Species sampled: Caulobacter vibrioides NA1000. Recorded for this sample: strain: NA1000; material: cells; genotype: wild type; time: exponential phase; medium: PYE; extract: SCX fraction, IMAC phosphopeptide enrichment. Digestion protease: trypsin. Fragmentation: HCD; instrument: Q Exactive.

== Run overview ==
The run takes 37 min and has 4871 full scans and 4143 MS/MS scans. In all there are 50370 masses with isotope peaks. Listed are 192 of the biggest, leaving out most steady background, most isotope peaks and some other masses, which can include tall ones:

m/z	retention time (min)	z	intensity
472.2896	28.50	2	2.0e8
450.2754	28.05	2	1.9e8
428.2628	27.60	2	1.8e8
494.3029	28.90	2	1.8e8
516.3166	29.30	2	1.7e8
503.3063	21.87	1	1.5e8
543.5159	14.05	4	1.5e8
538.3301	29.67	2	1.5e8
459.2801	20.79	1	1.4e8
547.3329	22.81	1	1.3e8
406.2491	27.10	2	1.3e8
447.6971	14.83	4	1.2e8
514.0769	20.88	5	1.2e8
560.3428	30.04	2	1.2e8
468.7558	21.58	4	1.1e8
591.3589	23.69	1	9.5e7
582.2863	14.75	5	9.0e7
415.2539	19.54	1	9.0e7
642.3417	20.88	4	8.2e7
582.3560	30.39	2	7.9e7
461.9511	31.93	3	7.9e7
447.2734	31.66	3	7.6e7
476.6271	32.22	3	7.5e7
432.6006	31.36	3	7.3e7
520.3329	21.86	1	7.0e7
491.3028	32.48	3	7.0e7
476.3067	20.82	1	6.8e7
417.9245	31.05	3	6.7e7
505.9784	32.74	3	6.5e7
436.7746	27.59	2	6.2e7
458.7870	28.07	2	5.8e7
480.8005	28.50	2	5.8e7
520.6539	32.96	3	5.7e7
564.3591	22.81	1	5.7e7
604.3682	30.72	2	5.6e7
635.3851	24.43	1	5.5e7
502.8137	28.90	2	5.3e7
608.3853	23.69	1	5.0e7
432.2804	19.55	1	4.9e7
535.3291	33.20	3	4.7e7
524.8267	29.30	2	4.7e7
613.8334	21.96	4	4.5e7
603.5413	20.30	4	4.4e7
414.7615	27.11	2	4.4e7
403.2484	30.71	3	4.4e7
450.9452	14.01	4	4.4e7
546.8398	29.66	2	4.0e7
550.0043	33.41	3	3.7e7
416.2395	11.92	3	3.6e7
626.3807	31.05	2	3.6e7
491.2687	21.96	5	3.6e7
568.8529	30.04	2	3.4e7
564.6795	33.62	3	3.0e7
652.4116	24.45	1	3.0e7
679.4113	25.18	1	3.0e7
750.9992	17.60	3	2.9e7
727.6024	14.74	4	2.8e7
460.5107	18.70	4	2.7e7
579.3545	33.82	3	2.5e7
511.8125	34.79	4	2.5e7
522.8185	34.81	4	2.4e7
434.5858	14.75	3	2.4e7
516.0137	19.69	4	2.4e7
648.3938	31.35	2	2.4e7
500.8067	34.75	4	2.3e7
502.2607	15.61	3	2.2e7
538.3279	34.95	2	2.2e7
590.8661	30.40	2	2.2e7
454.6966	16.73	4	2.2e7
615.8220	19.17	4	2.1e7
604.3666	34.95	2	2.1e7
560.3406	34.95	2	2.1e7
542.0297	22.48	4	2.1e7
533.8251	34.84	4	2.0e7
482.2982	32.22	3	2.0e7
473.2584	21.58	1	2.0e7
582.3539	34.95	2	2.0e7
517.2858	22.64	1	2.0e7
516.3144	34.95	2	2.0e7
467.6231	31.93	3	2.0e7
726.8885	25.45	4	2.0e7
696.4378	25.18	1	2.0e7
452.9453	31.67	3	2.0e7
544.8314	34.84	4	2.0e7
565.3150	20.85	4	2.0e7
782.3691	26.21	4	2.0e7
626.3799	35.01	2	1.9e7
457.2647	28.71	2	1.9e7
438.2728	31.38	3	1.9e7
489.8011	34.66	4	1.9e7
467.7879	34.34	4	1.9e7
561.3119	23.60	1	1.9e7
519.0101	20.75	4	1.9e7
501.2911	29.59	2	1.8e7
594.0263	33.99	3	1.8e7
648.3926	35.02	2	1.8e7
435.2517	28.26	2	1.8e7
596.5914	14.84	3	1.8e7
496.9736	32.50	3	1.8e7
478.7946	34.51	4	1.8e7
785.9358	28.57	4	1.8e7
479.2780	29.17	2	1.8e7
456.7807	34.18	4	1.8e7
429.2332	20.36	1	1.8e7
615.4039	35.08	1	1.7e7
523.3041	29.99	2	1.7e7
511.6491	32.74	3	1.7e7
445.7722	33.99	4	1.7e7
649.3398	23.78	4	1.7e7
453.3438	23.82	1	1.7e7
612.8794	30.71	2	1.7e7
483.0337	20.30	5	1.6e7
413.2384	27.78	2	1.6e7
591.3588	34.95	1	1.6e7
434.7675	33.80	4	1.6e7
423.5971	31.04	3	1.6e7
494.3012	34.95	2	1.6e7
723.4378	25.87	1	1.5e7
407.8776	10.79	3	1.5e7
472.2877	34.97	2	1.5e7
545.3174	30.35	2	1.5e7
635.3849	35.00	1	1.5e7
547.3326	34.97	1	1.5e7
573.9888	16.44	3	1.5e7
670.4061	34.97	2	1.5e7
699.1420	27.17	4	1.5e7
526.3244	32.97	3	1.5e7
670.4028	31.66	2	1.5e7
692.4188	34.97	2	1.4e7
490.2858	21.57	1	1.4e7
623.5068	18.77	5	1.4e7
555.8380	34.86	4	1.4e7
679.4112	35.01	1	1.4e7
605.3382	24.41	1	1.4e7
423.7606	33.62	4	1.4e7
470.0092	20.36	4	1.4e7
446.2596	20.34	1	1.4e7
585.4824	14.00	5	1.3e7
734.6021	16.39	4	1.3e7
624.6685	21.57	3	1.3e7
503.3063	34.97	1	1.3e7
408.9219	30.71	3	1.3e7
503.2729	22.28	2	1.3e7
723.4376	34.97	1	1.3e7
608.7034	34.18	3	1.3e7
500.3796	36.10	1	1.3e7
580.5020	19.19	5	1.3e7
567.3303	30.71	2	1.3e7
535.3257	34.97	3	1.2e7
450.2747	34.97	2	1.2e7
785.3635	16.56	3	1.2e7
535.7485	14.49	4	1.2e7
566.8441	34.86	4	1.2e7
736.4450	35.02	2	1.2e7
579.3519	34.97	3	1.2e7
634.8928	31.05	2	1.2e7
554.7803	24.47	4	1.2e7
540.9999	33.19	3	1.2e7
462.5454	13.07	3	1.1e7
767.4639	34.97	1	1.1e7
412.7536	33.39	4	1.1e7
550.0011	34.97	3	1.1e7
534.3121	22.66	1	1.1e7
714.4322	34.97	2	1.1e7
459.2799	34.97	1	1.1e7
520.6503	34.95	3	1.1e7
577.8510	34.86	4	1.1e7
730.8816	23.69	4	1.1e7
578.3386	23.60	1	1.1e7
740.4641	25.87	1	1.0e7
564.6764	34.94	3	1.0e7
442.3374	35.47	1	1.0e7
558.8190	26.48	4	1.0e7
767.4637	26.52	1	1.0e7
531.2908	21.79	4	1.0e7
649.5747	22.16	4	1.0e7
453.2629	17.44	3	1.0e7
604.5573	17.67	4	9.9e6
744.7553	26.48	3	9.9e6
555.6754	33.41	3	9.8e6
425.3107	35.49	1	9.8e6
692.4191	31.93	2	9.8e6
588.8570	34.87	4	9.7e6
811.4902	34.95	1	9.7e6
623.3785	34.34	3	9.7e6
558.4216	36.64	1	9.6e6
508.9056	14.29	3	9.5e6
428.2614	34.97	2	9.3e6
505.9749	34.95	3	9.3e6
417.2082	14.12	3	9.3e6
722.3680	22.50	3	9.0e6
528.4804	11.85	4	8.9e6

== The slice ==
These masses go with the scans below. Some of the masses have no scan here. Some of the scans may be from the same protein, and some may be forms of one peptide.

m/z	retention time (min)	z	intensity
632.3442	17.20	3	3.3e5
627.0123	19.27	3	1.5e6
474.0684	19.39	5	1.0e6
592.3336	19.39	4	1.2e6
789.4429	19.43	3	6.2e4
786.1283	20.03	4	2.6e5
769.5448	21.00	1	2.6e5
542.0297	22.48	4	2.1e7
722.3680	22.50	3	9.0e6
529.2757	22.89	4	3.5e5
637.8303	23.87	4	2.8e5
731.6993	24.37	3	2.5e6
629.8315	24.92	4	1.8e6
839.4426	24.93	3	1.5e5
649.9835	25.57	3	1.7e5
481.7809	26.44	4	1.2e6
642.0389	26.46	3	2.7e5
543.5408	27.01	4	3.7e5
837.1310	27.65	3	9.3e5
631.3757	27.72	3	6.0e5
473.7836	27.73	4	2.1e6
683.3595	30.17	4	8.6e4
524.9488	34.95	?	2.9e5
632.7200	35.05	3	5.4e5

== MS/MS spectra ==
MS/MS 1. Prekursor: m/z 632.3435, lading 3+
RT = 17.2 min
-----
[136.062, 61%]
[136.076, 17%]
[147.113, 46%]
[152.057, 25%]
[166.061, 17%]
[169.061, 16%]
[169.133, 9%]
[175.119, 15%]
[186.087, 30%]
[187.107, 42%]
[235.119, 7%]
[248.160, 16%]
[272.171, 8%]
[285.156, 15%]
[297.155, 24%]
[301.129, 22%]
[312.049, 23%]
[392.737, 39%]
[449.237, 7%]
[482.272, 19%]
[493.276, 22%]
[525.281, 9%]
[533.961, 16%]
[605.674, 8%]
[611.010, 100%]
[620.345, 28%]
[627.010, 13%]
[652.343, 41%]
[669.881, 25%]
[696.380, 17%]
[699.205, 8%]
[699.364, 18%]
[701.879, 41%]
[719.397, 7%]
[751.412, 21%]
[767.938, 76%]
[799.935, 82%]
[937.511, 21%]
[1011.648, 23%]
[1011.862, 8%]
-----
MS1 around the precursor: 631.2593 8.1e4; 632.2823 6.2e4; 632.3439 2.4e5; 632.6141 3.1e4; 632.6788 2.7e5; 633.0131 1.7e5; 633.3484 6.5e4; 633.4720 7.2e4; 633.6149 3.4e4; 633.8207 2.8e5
Interpreted peaks:
  147.11 y1 +K
  248.16 y2 +T
  449.24 y5 +SGG
  652.34 y13^2
  701.88 y14^2 +V
  751.41 y15^2 +V
  799.94 y16^2 +P
  169.06 b2 +[-17.0265]-QG
  297.16 b3 +K
  493.28 b5 +PV
  620.35 y13-CH4SO^2
  669.88 y14-CH4SO^2
  767.94 y16-CH4SO^2
  611.01 parent-CH4SO^3
  285.16 GNI internal
ID: [-17.0265]-QGKPVVGRPGNIIM[+15.9949]SGGTK (confidence 0.90)

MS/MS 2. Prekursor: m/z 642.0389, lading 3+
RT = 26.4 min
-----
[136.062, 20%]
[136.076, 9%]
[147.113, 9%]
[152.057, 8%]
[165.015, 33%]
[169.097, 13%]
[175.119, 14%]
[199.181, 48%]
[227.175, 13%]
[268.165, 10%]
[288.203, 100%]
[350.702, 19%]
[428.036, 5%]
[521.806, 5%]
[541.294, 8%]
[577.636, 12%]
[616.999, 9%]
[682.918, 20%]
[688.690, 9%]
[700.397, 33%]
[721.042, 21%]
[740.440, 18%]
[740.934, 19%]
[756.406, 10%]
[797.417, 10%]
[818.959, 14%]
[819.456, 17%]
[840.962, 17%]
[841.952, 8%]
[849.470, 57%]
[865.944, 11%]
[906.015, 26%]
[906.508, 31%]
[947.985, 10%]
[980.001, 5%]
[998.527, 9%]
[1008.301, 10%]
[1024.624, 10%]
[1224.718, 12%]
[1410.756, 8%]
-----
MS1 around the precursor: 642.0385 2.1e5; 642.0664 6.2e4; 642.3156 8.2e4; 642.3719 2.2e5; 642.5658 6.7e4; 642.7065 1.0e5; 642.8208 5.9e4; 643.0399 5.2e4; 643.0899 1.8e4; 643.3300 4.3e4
Interpreted peaks:
  175.12 y1 +R
  288.20 y2 +L
  700.40 y6
  350.70 y6^2
  1024.62 y9 +PVK
  682.92 y12^2 +ALR
  740.44 y13^2 +D
  849.47 y14^2 +W[+31.9898]
  906.02 y15^2 +L
  227.18 b2 +LL
  1224.72 b10
  818.96 b14^2
  840.96 y14-NH3^2
  199.18 a2
  819.46 b14^2+i
ID: LLW[+31.9898]DALRPVKPSIDLR (confidence 0.90)

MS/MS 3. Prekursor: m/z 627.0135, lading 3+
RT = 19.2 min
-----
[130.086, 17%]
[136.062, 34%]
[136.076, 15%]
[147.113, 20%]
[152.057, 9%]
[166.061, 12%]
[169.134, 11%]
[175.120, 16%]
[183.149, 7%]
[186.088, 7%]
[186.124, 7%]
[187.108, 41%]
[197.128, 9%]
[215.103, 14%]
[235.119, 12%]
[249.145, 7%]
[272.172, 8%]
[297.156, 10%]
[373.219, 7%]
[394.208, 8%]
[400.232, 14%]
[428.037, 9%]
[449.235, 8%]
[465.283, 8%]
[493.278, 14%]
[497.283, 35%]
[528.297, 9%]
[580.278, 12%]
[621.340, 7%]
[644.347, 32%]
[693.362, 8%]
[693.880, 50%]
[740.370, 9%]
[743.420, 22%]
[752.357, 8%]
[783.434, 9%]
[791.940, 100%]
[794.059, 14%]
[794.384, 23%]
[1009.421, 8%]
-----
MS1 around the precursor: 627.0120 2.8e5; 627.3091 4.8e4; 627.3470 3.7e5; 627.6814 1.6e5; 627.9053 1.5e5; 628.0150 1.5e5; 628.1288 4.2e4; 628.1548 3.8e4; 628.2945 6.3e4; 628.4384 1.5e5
Against scan 1, the neutral mass is about 15.99 Da lighter. Recurring here: that scan's b3, b5, y1 and y5. Shifted by that mass, divided by the ion's charge: that scan's y13^2 to 644.35, y14^2 to 693.88, y15^2 to 743.42, y16^2 to 791.94.
Interpreted peaks:
  147.11 y1 +K
  449.24 y5
  580.28 y6 +M
  693.36 y7 +I
  644.35 y13^2
  693.88 y14^2 +V
  743.42 y15^2 +V
  791.94 y16^2 +P
  528.30 y16^3
  297.16 b3 +[-17.0265]-QGK
  394.21 b4 +P
  493.28 b5 +V
  130.09 y1-NH3
  783.43 y16-NH3^2
  465.28 a5
  621.34 parent-NH3^3
  169.13 PV-CO internal
  186.12 GK internal
  197.13 PV internal
ID: [-17.0265]-QGKPVVGRPGNIIMSGGTK (confidence 0.90)

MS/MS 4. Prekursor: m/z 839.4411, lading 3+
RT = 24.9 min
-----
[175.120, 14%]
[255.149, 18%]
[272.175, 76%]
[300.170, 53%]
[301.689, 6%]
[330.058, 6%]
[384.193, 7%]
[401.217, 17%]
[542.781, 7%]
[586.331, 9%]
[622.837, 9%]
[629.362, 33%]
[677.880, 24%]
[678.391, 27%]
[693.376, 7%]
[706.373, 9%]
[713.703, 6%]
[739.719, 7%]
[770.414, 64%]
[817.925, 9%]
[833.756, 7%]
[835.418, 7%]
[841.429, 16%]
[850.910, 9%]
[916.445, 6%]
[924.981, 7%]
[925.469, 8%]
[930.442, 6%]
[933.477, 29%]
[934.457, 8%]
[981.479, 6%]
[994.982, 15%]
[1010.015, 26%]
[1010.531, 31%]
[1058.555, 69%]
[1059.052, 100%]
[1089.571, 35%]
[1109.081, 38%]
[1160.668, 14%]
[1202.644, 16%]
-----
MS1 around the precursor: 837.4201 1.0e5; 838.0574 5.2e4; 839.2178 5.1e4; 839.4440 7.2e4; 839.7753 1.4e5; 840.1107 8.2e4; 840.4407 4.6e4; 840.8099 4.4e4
Interpreted peaks:
  175.12 y1 +R
  586.33 y6
  770.41 y8 +PS
  933.48 y9 +Y
  1089.57 y11 +GV
  1202.64 y12 +L
  817.93 y16^2
  924.98 y18^2 +VD
  1010.02 y20^2 +GI
  1058.56 y21^2 +P
  1109.08 y22^2 +T
  739.72 y22^3
  300.17 b2 +WI
  401.22 b3 +T
  916.45 y9-NH3
  272.18 a2
  833.76 parent-NH3^3
  1059.05 y21^2+i
ID: WITPGIVDAHSHLGVYPSPGVSAR (confidence 0.90)

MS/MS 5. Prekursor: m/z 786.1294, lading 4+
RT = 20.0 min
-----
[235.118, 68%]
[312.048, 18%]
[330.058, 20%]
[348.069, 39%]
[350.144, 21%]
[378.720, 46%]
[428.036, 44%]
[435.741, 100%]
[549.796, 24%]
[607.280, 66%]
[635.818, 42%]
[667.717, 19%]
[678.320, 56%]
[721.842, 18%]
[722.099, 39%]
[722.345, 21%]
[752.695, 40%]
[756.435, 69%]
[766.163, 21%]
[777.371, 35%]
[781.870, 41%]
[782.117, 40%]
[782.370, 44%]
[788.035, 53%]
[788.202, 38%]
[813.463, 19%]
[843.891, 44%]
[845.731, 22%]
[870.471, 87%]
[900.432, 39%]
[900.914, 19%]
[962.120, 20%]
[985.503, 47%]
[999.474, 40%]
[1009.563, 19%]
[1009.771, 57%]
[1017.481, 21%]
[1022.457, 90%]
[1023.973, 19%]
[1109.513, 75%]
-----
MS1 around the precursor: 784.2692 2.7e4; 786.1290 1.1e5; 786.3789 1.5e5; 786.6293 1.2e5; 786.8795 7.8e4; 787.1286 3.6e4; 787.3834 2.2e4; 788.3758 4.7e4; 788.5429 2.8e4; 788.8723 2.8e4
Interpreted peaks:
  756.44 y7
  378.72 y7^2
  813.46 y8 +G
  870.47 y9 +G
  435.74 y9^2
  985.50 y10 +D
  549.80 y11^2 +L
  635.82 y13^2 +GD
  678.32 y20^3
  845.73 y24^3
  962.12 y27^3 +PHD
  721.84 y27^4
  607.28 b5
  1109.51 b9
  1022.46 b18^2
  777.37 b13-H2O^2
  781.87 parent-NH3^4
  235.12 PH internal
  350.14 PHD internal
  722.10 y27^4+i
  722.35 y27^4+2i
  782.12 parent-NH3^4+i
  782.37 parent-NH3^4+2i
ID: [+27.9949]-TKPHDPLYEPHLDGQDGDLDGGPGERVAK (confidence 0.35)

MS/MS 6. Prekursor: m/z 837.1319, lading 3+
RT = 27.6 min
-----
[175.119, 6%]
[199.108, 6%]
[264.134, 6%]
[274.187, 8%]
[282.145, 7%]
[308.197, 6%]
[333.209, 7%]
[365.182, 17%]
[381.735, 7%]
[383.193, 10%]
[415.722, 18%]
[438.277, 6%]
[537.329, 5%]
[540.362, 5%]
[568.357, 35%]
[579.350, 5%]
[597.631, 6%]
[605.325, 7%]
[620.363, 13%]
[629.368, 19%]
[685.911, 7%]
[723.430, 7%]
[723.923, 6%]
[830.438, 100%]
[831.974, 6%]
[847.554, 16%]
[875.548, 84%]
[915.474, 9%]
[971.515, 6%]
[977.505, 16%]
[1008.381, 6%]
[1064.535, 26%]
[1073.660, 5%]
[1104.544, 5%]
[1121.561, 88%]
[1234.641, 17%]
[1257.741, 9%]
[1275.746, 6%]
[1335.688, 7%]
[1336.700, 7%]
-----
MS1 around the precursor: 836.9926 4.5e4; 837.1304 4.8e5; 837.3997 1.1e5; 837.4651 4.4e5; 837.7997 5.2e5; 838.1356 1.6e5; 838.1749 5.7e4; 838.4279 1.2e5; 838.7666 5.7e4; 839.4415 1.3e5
Interpreted peaks:
  175.12 y1 +R
  274.19 y2 +V
  605.33 y5 +TTE
  830.44 y7 +PQ
  415.72 y7^2
  977.51 y8 +F
  1064.54 y9 +S
  1121.56 y10 +G
  1234.64 y11 +I
  1335.69 y12 +T
  971.52 y18^2
  568.36 b5
  333.21 b6^2 +P
  381.74 b7^2 +P
  875.55 b8 +L
  438.28 b8^2
  1073.66 b10 +PT
  537.33 b10^2
  1275.75 b12 +TT
  723.43 b14^2 +IG
  1104.54 y10-NH3
  1257.74 b12-H2O
  629.37 b12-H2O^2
  685.91 b13-H2O^2
  831.97 b16-NH3^2
  540.36 a5
  847.55 a8
  199.11 PT internal
  308.20 LPP internal
  1336.70 y12+i
ID: ARLNLPPLPTTTIGSFPQTTEVR (confidence 0.99)

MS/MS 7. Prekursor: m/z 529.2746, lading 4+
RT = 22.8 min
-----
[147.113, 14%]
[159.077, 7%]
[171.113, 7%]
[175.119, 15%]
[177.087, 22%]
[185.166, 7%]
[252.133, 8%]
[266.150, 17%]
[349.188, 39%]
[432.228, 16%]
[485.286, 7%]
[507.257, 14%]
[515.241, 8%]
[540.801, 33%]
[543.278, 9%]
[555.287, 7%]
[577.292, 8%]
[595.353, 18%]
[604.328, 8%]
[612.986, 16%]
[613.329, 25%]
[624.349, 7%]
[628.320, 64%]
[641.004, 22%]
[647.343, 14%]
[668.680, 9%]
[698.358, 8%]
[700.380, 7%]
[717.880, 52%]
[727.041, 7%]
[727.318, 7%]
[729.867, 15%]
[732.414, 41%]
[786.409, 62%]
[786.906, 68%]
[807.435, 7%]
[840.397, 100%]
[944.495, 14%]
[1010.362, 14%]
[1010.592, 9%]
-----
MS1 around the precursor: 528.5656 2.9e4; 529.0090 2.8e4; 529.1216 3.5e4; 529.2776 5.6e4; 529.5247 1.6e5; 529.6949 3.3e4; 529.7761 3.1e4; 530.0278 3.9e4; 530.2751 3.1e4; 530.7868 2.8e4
Interpreted peaks:
  177.09 y2 +TG
  543.28 y6
  171.11 b2 +LG
  628.32 b5 +WRD
  840.40 b7 +PD
  717.88 b12^2
  786.41 b13^2 +H
  612.99 b16^3 +PPA
  159.08 y2-H2O
  266.15 PPA internal
  786.91 b13^2+i
ID: LGWRDPDLRPLDHPPATTG (confidence 0.90)

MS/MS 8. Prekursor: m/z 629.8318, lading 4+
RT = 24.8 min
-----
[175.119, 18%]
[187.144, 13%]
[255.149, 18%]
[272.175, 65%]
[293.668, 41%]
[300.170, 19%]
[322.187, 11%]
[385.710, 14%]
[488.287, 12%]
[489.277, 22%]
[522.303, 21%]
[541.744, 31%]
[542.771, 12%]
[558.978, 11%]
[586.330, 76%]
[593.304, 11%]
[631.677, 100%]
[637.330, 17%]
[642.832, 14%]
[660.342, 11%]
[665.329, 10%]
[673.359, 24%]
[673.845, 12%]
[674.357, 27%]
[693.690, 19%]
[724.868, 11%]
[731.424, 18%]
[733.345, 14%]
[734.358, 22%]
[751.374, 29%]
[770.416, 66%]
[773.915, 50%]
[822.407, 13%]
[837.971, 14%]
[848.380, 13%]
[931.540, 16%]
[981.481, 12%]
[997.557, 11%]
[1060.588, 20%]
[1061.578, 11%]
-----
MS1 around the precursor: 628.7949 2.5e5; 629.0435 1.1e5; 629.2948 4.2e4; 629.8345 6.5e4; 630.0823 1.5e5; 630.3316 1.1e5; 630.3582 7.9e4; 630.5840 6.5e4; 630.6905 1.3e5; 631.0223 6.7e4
Same neutral mass as scan 4, in a different charge state and at about the same time. The peaks in common include that scan's b2, y1, y6 and y8.
Interpreted peaks:
  175.12 y1 +R
  489.28 y5
  586.33 y6 +P
  293.67 y6^2
  673.36 y7 +S
  770.42 y8 +P
  385.71 y8^2
  300.17 b2 +WI
  272.18 a2
ID: WITPGIVDAHSHLGVYPSPGVSAR (confidence 0.90)

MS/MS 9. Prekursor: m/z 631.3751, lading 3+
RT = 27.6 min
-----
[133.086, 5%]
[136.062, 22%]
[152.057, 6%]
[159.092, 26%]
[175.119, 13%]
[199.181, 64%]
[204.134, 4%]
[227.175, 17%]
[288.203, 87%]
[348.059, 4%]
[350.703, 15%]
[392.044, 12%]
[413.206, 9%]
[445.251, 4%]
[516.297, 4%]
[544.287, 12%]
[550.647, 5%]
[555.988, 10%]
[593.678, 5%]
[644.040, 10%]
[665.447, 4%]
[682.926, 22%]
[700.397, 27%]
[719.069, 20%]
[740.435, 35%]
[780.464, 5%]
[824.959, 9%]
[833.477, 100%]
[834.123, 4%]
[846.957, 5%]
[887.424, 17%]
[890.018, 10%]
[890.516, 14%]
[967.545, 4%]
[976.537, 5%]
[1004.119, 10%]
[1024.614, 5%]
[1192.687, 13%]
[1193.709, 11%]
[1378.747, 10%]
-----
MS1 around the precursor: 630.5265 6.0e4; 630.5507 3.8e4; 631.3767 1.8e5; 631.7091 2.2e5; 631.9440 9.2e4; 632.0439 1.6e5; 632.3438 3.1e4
Compared with scan 2, the neutral mass is about 31.99 Da lighter. Recurring here: that scan's b2, y1, y2, y6, y6^2, y9, y12^2 and y13^2. Moved by the same mass, divided by the ion's charge: scan 2's y14^2 to 833.48, y15^2 to 890.02.
Interpreted peaks:
  175.12 y1 +R
  288.20 y2 +L
  700.40 y6
  350.70 y6^2
  1024.61 y9 +PVK
  682.93 y12^2 +ALR
  740.44 y13^2 +D
  833.48 y14^2 +W
  555.99 y14^3
  890.02 y15^2 +L
  593.68 y15^3
  227.18 b2 +LL
  824.96 y14-NH3^2
  199.18 a2
  413.21 PSID internal
  159.09 Imm-W
  890.52 y15^2+i
ID: LLWDALRPVKPSIDLR (confidence 0.99)

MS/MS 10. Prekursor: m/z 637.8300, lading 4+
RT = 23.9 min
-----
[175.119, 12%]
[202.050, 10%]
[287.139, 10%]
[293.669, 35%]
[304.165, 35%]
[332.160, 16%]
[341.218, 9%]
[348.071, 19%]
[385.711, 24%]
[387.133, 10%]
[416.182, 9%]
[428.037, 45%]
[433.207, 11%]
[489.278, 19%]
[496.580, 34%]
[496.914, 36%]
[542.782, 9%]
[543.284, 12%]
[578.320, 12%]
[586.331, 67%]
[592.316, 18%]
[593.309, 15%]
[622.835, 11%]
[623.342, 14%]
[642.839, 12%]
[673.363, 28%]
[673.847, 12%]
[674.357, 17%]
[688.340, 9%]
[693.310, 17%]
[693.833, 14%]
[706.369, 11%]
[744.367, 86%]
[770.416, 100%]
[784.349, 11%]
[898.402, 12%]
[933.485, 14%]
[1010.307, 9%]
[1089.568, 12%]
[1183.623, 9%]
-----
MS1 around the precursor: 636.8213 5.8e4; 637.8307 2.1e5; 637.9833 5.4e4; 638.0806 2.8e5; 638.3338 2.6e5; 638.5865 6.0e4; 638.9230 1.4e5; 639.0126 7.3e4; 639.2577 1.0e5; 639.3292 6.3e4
Interpreted peaks:
  175.12 y1 +R
  489.28 y5
  586.33 y6 +P
  293.67 y6^2
  673.36 y7 +S
  770.42 y8 +P
  385.71 y8^2
  933.49 y9 +Y
  1089.57 y11 +GV
  332.16 b2 +W[+31.9898]I
  433.21 b3 +T
  304.17 a2
ID: W[+31.9898]ITPGIVDAHSHLGVYPSPGVSAR (confidence 0.40)

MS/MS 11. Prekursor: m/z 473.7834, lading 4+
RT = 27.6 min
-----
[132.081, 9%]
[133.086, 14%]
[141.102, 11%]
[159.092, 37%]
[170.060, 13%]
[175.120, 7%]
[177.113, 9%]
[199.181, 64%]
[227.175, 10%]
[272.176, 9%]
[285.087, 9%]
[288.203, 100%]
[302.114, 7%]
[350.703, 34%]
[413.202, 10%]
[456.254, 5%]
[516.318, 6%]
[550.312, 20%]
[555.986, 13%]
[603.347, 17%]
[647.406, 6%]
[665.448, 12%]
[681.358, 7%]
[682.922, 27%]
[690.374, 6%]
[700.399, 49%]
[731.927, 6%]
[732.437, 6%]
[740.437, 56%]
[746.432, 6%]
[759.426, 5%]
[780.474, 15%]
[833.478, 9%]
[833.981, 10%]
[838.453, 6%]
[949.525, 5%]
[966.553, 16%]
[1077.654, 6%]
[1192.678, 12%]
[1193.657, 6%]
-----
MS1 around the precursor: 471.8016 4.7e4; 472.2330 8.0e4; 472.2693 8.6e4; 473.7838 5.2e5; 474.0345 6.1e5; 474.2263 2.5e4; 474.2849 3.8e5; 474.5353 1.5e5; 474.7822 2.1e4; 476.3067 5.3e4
Same neutral mass as scan 9, in a different charge state and at about the same time. Shared peaks include scan 9's y1, y2, y6, y6^2, y12^2, y13^2, y14^2 and y14^3.
Interpreted peaks:
  175.12 y1 +R
  288.20 y2 +L
  516.32 y4 +ID
  603.35 y5 +S
  700.40 y6 +P
  350.70 y6^2
  647.41 y11^2
  682.92 y12^2 +A
  740.44 y13^2 +D
  833.48 y14^2 +W
  555.99 y14^3
  227.18 b2 +LL
  731.93 y13-NH3^2
  199.18 a2
  302.11 WD internal
  413.20 PSID internal
  456.25 DALR internal
  159.09 Imm-W
  833.98 y14^2+i
ID: LLWDALRPVKPSIDLR (confidence 0.99)

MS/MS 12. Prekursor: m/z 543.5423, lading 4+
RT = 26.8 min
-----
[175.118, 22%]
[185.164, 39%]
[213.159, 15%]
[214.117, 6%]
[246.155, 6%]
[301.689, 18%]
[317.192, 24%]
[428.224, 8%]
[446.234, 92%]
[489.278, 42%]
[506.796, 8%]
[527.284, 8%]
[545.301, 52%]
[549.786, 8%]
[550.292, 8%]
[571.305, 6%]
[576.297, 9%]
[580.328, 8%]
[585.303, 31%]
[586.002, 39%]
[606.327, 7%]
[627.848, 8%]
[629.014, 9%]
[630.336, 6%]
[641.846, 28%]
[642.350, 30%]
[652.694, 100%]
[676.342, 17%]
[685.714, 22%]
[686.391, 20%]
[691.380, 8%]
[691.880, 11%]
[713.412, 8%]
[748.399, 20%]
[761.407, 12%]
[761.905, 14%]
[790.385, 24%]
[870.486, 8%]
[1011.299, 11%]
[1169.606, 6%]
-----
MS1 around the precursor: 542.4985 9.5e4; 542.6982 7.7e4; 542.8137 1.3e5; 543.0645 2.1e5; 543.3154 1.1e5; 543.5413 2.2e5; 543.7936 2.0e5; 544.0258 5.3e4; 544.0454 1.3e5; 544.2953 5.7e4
Interpreted peaks:
  175.12 y1 +R
  246.16 y2 +A
  317.19 y3 +A
  446.23 y4 +E
  545.30 y5 +V
  676.34 y6 +M
  790.39 y7 +N
  549.79 b9^2
  1169.61 b10 +A
  585.30 b10^2
  641.85 b11^2 +I
  691.38 b12^2 +V
  748.40 b13^2 +N
  428.22 y4-H2O
  576.30 b10-H2O^2
  185.16 IV-CO internal
  213.16 IV internal
  214.12 VN internal
  550.29 b9^2+i
  642.35 b11^2+i
  691.88 b12^2+i
ID: TRKWPETQAAIVNMVEAAR (confidence 0.99)

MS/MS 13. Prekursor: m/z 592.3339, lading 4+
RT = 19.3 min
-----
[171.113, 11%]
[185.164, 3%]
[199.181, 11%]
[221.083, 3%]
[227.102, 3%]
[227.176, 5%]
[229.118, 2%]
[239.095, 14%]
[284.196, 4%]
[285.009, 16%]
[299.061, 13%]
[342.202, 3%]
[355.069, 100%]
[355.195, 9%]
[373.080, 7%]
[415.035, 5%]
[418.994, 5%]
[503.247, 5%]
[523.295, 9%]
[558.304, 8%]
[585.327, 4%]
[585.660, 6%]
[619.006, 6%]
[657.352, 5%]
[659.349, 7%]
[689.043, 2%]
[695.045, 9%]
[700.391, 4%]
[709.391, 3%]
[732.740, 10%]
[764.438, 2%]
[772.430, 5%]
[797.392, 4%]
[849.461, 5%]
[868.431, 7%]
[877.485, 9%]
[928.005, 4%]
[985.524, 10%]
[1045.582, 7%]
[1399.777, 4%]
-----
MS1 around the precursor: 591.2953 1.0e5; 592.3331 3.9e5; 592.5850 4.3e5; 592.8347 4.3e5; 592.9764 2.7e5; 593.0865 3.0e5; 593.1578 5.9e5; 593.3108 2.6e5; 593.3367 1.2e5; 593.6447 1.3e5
Interpreted peaks:
  558.30 y5
  849.46 y7 +YK
  1045.58 y9 +PV
  523.30 y9^2
  1399.78 y12 +PEK
  700.39 y12^2
  764.44 y13^2 +K
  877.49 y15^2 +PE
  585.33 y15^3
  928.01 y16^2 +T
  619.01 y16^3
  985.52 y17^2 +D
  657.35 y17^3
  695.05 y18^3 +L
  732.74 y19^3 +I
  171.11 b2 +AV
  284.20 b3 +I
  342.20 ILD internal
  355.20 PEK internal
  709.39 PEKPEK internal
  585.66 y15^3+i
ID: AVILDTPEKPEKPVYKPGWAK (confidence 0.90) or ALVLDTPEKPEKPVYKPGWAK (confidence 0.10)
Another sequence also explains some of the peaks.

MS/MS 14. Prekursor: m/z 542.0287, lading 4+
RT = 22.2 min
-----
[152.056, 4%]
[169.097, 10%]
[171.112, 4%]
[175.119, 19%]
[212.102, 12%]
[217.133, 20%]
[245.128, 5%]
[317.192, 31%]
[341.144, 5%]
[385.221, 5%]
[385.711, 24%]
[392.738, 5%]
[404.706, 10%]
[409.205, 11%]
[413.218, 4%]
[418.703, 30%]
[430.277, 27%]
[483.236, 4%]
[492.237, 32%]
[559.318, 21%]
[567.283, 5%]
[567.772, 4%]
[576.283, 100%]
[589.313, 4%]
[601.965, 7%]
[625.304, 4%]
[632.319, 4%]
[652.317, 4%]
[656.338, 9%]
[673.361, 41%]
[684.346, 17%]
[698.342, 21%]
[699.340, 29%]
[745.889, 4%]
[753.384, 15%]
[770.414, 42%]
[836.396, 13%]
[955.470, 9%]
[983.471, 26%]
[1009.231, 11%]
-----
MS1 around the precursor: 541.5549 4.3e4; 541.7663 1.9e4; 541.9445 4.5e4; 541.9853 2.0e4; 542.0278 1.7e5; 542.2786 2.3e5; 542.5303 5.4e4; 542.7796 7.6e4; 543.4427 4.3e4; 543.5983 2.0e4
Interpreted peaks:
  175.12 y1 +R
  317.19 y3 +AA
  430.28 y4 +I
  559.32 y5 +E
  673.36 y6 +N
  770.41 y7 +P
  385.71 y7^2
  699.34 b7
  836.40 b8 +H
  418.70 b8^2
  983.47 b9 +F
  492.24 b9^2
  576.28 b11^2 +PA
  698.34 b13^2 +PF
  656.34 y6-NH3
  753.38 y7-NH3
  567.28 b6-NH3
  483.24 b9-H2O^2
  567.77 b11-NH3^2
  955.47 a9
  169.10 PA internal
  212.10 PN internal
  217.13 FP-CO internal
  245.13 FP internal
  341.14 PNE internal
  413.22 FPAP internal
ID: RPATSADHFPAPFPNEIAAR (confidence 0.99)

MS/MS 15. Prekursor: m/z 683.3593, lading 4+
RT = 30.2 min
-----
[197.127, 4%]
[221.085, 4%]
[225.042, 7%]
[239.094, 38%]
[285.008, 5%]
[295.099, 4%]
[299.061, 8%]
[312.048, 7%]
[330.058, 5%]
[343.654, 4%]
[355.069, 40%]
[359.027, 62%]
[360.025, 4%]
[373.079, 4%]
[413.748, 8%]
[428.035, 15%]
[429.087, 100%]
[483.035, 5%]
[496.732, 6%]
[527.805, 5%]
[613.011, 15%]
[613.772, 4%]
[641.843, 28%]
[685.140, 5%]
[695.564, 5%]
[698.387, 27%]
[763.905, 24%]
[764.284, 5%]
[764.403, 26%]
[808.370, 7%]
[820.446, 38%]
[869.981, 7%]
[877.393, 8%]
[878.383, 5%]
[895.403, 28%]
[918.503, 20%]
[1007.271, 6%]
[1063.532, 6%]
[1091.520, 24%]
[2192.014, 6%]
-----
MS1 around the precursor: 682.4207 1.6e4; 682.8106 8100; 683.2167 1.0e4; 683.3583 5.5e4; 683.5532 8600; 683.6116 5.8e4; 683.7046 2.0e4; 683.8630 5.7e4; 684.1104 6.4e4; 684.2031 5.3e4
Interpreted peaks:
  413.75 y7^2
  527.81 y9^2 +ID
  641.84 y11^2 +NN
  698.39 y12^2 +L
  763.91 y13^2 +M
  820.45 y14^2 +I
  869.98 y15^2 +V
  918.50 y16^2 +P
  808.37 b6
  895.40 b7 +S
  496.73 b8^2 +P
  1091.52 b9 +V
  877.39 b7-H2O
  878.38 b7-NH3
  1063.53 a9
  764.40 y13^2+i
ID: NFRFNESPVIMLNNIDELGRPVR (confidence 0.90)

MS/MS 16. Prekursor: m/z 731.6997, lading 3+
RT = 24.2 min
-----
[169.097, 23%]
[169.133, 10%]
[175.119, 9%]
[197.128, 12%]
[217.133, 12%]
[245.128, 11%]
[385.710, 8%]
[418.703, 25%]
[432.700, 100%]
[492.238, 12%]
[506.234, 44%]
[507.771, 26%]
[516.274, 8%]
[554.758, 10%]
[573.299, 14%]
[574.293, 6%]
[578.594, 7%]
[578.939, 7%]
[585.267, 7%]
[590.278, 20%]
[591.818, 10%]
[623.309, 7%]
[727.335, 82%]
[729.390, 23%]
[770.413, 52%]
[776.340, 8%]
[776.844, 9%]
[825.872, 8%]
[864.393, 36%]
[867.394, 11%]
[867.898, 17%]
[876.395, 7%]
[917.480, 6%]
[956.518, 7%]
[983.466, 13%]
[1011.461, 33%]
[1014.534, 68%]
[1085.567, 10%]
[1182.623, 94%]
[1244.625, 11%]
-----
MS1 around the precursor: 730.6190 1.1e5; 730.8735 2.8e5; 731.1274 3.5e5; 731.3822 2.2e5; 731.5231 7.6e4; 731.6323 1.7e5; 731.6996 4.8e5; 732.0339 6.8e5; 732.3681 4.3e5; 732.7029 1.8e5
Interpreted peaks:
  175.12 y1 +R
  770.41 y7
  385.71 y7^2
  917.48 y8 +F
  1014.53 y9 +P
  507.77 y9^2
  1085.57 y10 +A
  1182.62 y11 +P
  591.82 y11^2
  727.34 b7
  864.39 b8 +H
  432.70 b8^2
  1011.46 b9 +F
  506.23 b9^2
  554.76 b10^2 +P
  590.28 b11^2 +A
  983.47 a9
  169.10 PA internal
  217.13 FP-CO internal
  245.13 FP internal
  585.27 PFPNE internal
ID: [+27.9949]-RPATSADHFPAPFPNEIAAR (confidence 0.30)

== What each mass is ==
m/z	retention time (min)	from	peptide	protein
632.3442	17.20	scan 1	[-17.0265]-QGKPVVGRPGNIIM[+15.9949]SGGTK	TldD/PmbA family protein (A0A0H3CB00)
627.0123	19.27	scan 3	[-17.0265]-QGKPVVGRPGNIIMSGGTK	TldD/PmbA family protein (A0A0H3CB00)
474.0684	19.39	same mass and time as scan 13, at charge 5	AVILDTPEKPEKPVYKPGWAK	Pseudouridine synthase (A0A0H3C6A3)
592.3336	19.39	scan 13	AVILDTPEKPEKPVYKPGWAK	Pseudouridine synthase (A0A0H3C6A3)
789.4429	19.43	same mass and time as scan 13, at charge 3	AVILDTPEKPEKPVYKPGWAK	Pseudouridine synthase (A0A0H3C6A3)
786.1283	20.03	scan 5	[+27.9949]-TKPHDPLYEPHLDGQDGDLDGGPGERVAK (only a guess)	Pseudouridine synthase (A0A0H3C6A3), if the peptide is right
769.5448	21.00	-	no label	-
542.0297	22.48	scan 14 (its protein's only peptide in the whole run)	RPATSADHFPAPFPNEIAAR	Cytochrome c1 (A0A0H3C704) (rests on one peptide)
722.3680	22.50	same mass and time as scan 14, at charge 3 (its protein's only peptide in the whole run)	RPATSADHFPAPFPNEIAAR	Cytochrome c1 (A0A0H3C704) (rests on one peptide)
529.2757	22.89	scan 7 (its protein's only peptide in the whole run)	LGWRDPDLRPLDHPPATTG	Uncharacterized protein (A0A0H3CC33) (rests on one peptide)
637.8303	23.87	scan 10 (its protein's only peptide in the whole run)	W[+31.9898]ITPGIVDAHSHLGVYPSPGVSAR (only a guess)	Imidazolonepropionase related amidohydrolase (A0A0H3C824), if the peptide is right (rests on one peptide)
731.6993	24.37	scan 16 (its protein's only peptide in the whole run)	[+27.9949]-RPATSADHFPAPFPNEIAAR (only a guess)	Cytochrome c1 (A0A0H3C704), if the peptide is right (rests on one peptide)
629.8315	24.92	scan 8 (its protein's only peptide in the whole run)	WITPGIVDAHSHLGVYPSPGVSAR	Imidazolonepropionase related amidohydrolase (A0A0H3C824) (rests on one peptide)
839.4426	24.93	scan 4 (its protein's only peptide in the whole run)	WITPGIVDAHSHLGVYPSPGVSAR	Imidazolonepropionase related amidohydrolase (A0A0H3C824) (rests on one peptide)
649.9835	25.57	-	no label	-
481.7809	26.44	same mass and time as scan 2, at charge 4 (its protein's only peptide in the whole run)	LLW[+31.9898]DALRPVKPSIDLR	pgi (rests on one peptide)
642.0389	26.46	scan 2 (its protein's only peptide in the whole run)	LLW[+31.9898]DALRPVKPSIDLR	pgi (rests on one peptide)
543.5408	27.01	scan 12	TRKWPETQAAIVNMVEAAR	metE
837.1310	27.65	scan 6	ARLNLPPLPTTTIGSFPQTTEVR	metE
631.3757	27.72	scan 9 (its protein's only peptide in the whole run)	LLWDALRPVKPSIDLR	pgi (rests on one peptide)
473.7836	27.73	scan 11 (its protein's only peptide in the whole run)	LLWDALRPVKPSIDLR	pgi (rests on one peptide)
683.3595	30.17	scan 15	NFRFNESPVIMLNNIDELGRPVR	TldD/PmbA family protein (A0A0H3CB00)
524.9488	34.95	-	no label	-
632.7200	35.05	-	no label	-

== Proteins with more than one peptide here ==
- Scans 1, 3 and 15: 2 peptides of TldD/PmbA family protein (CCNA_02915, A0A0H3CB00). These scans cover residues 322-340 and 393-415 of its 441 residues.
- Scans 6 and 12: 2 peptides of 5-methyltetrahydropteroyltriglutamate--homocysteine methyltransferase (metE, Q9AAW1). These scans cover residues 443-465 and 754-772 of its 777 residues.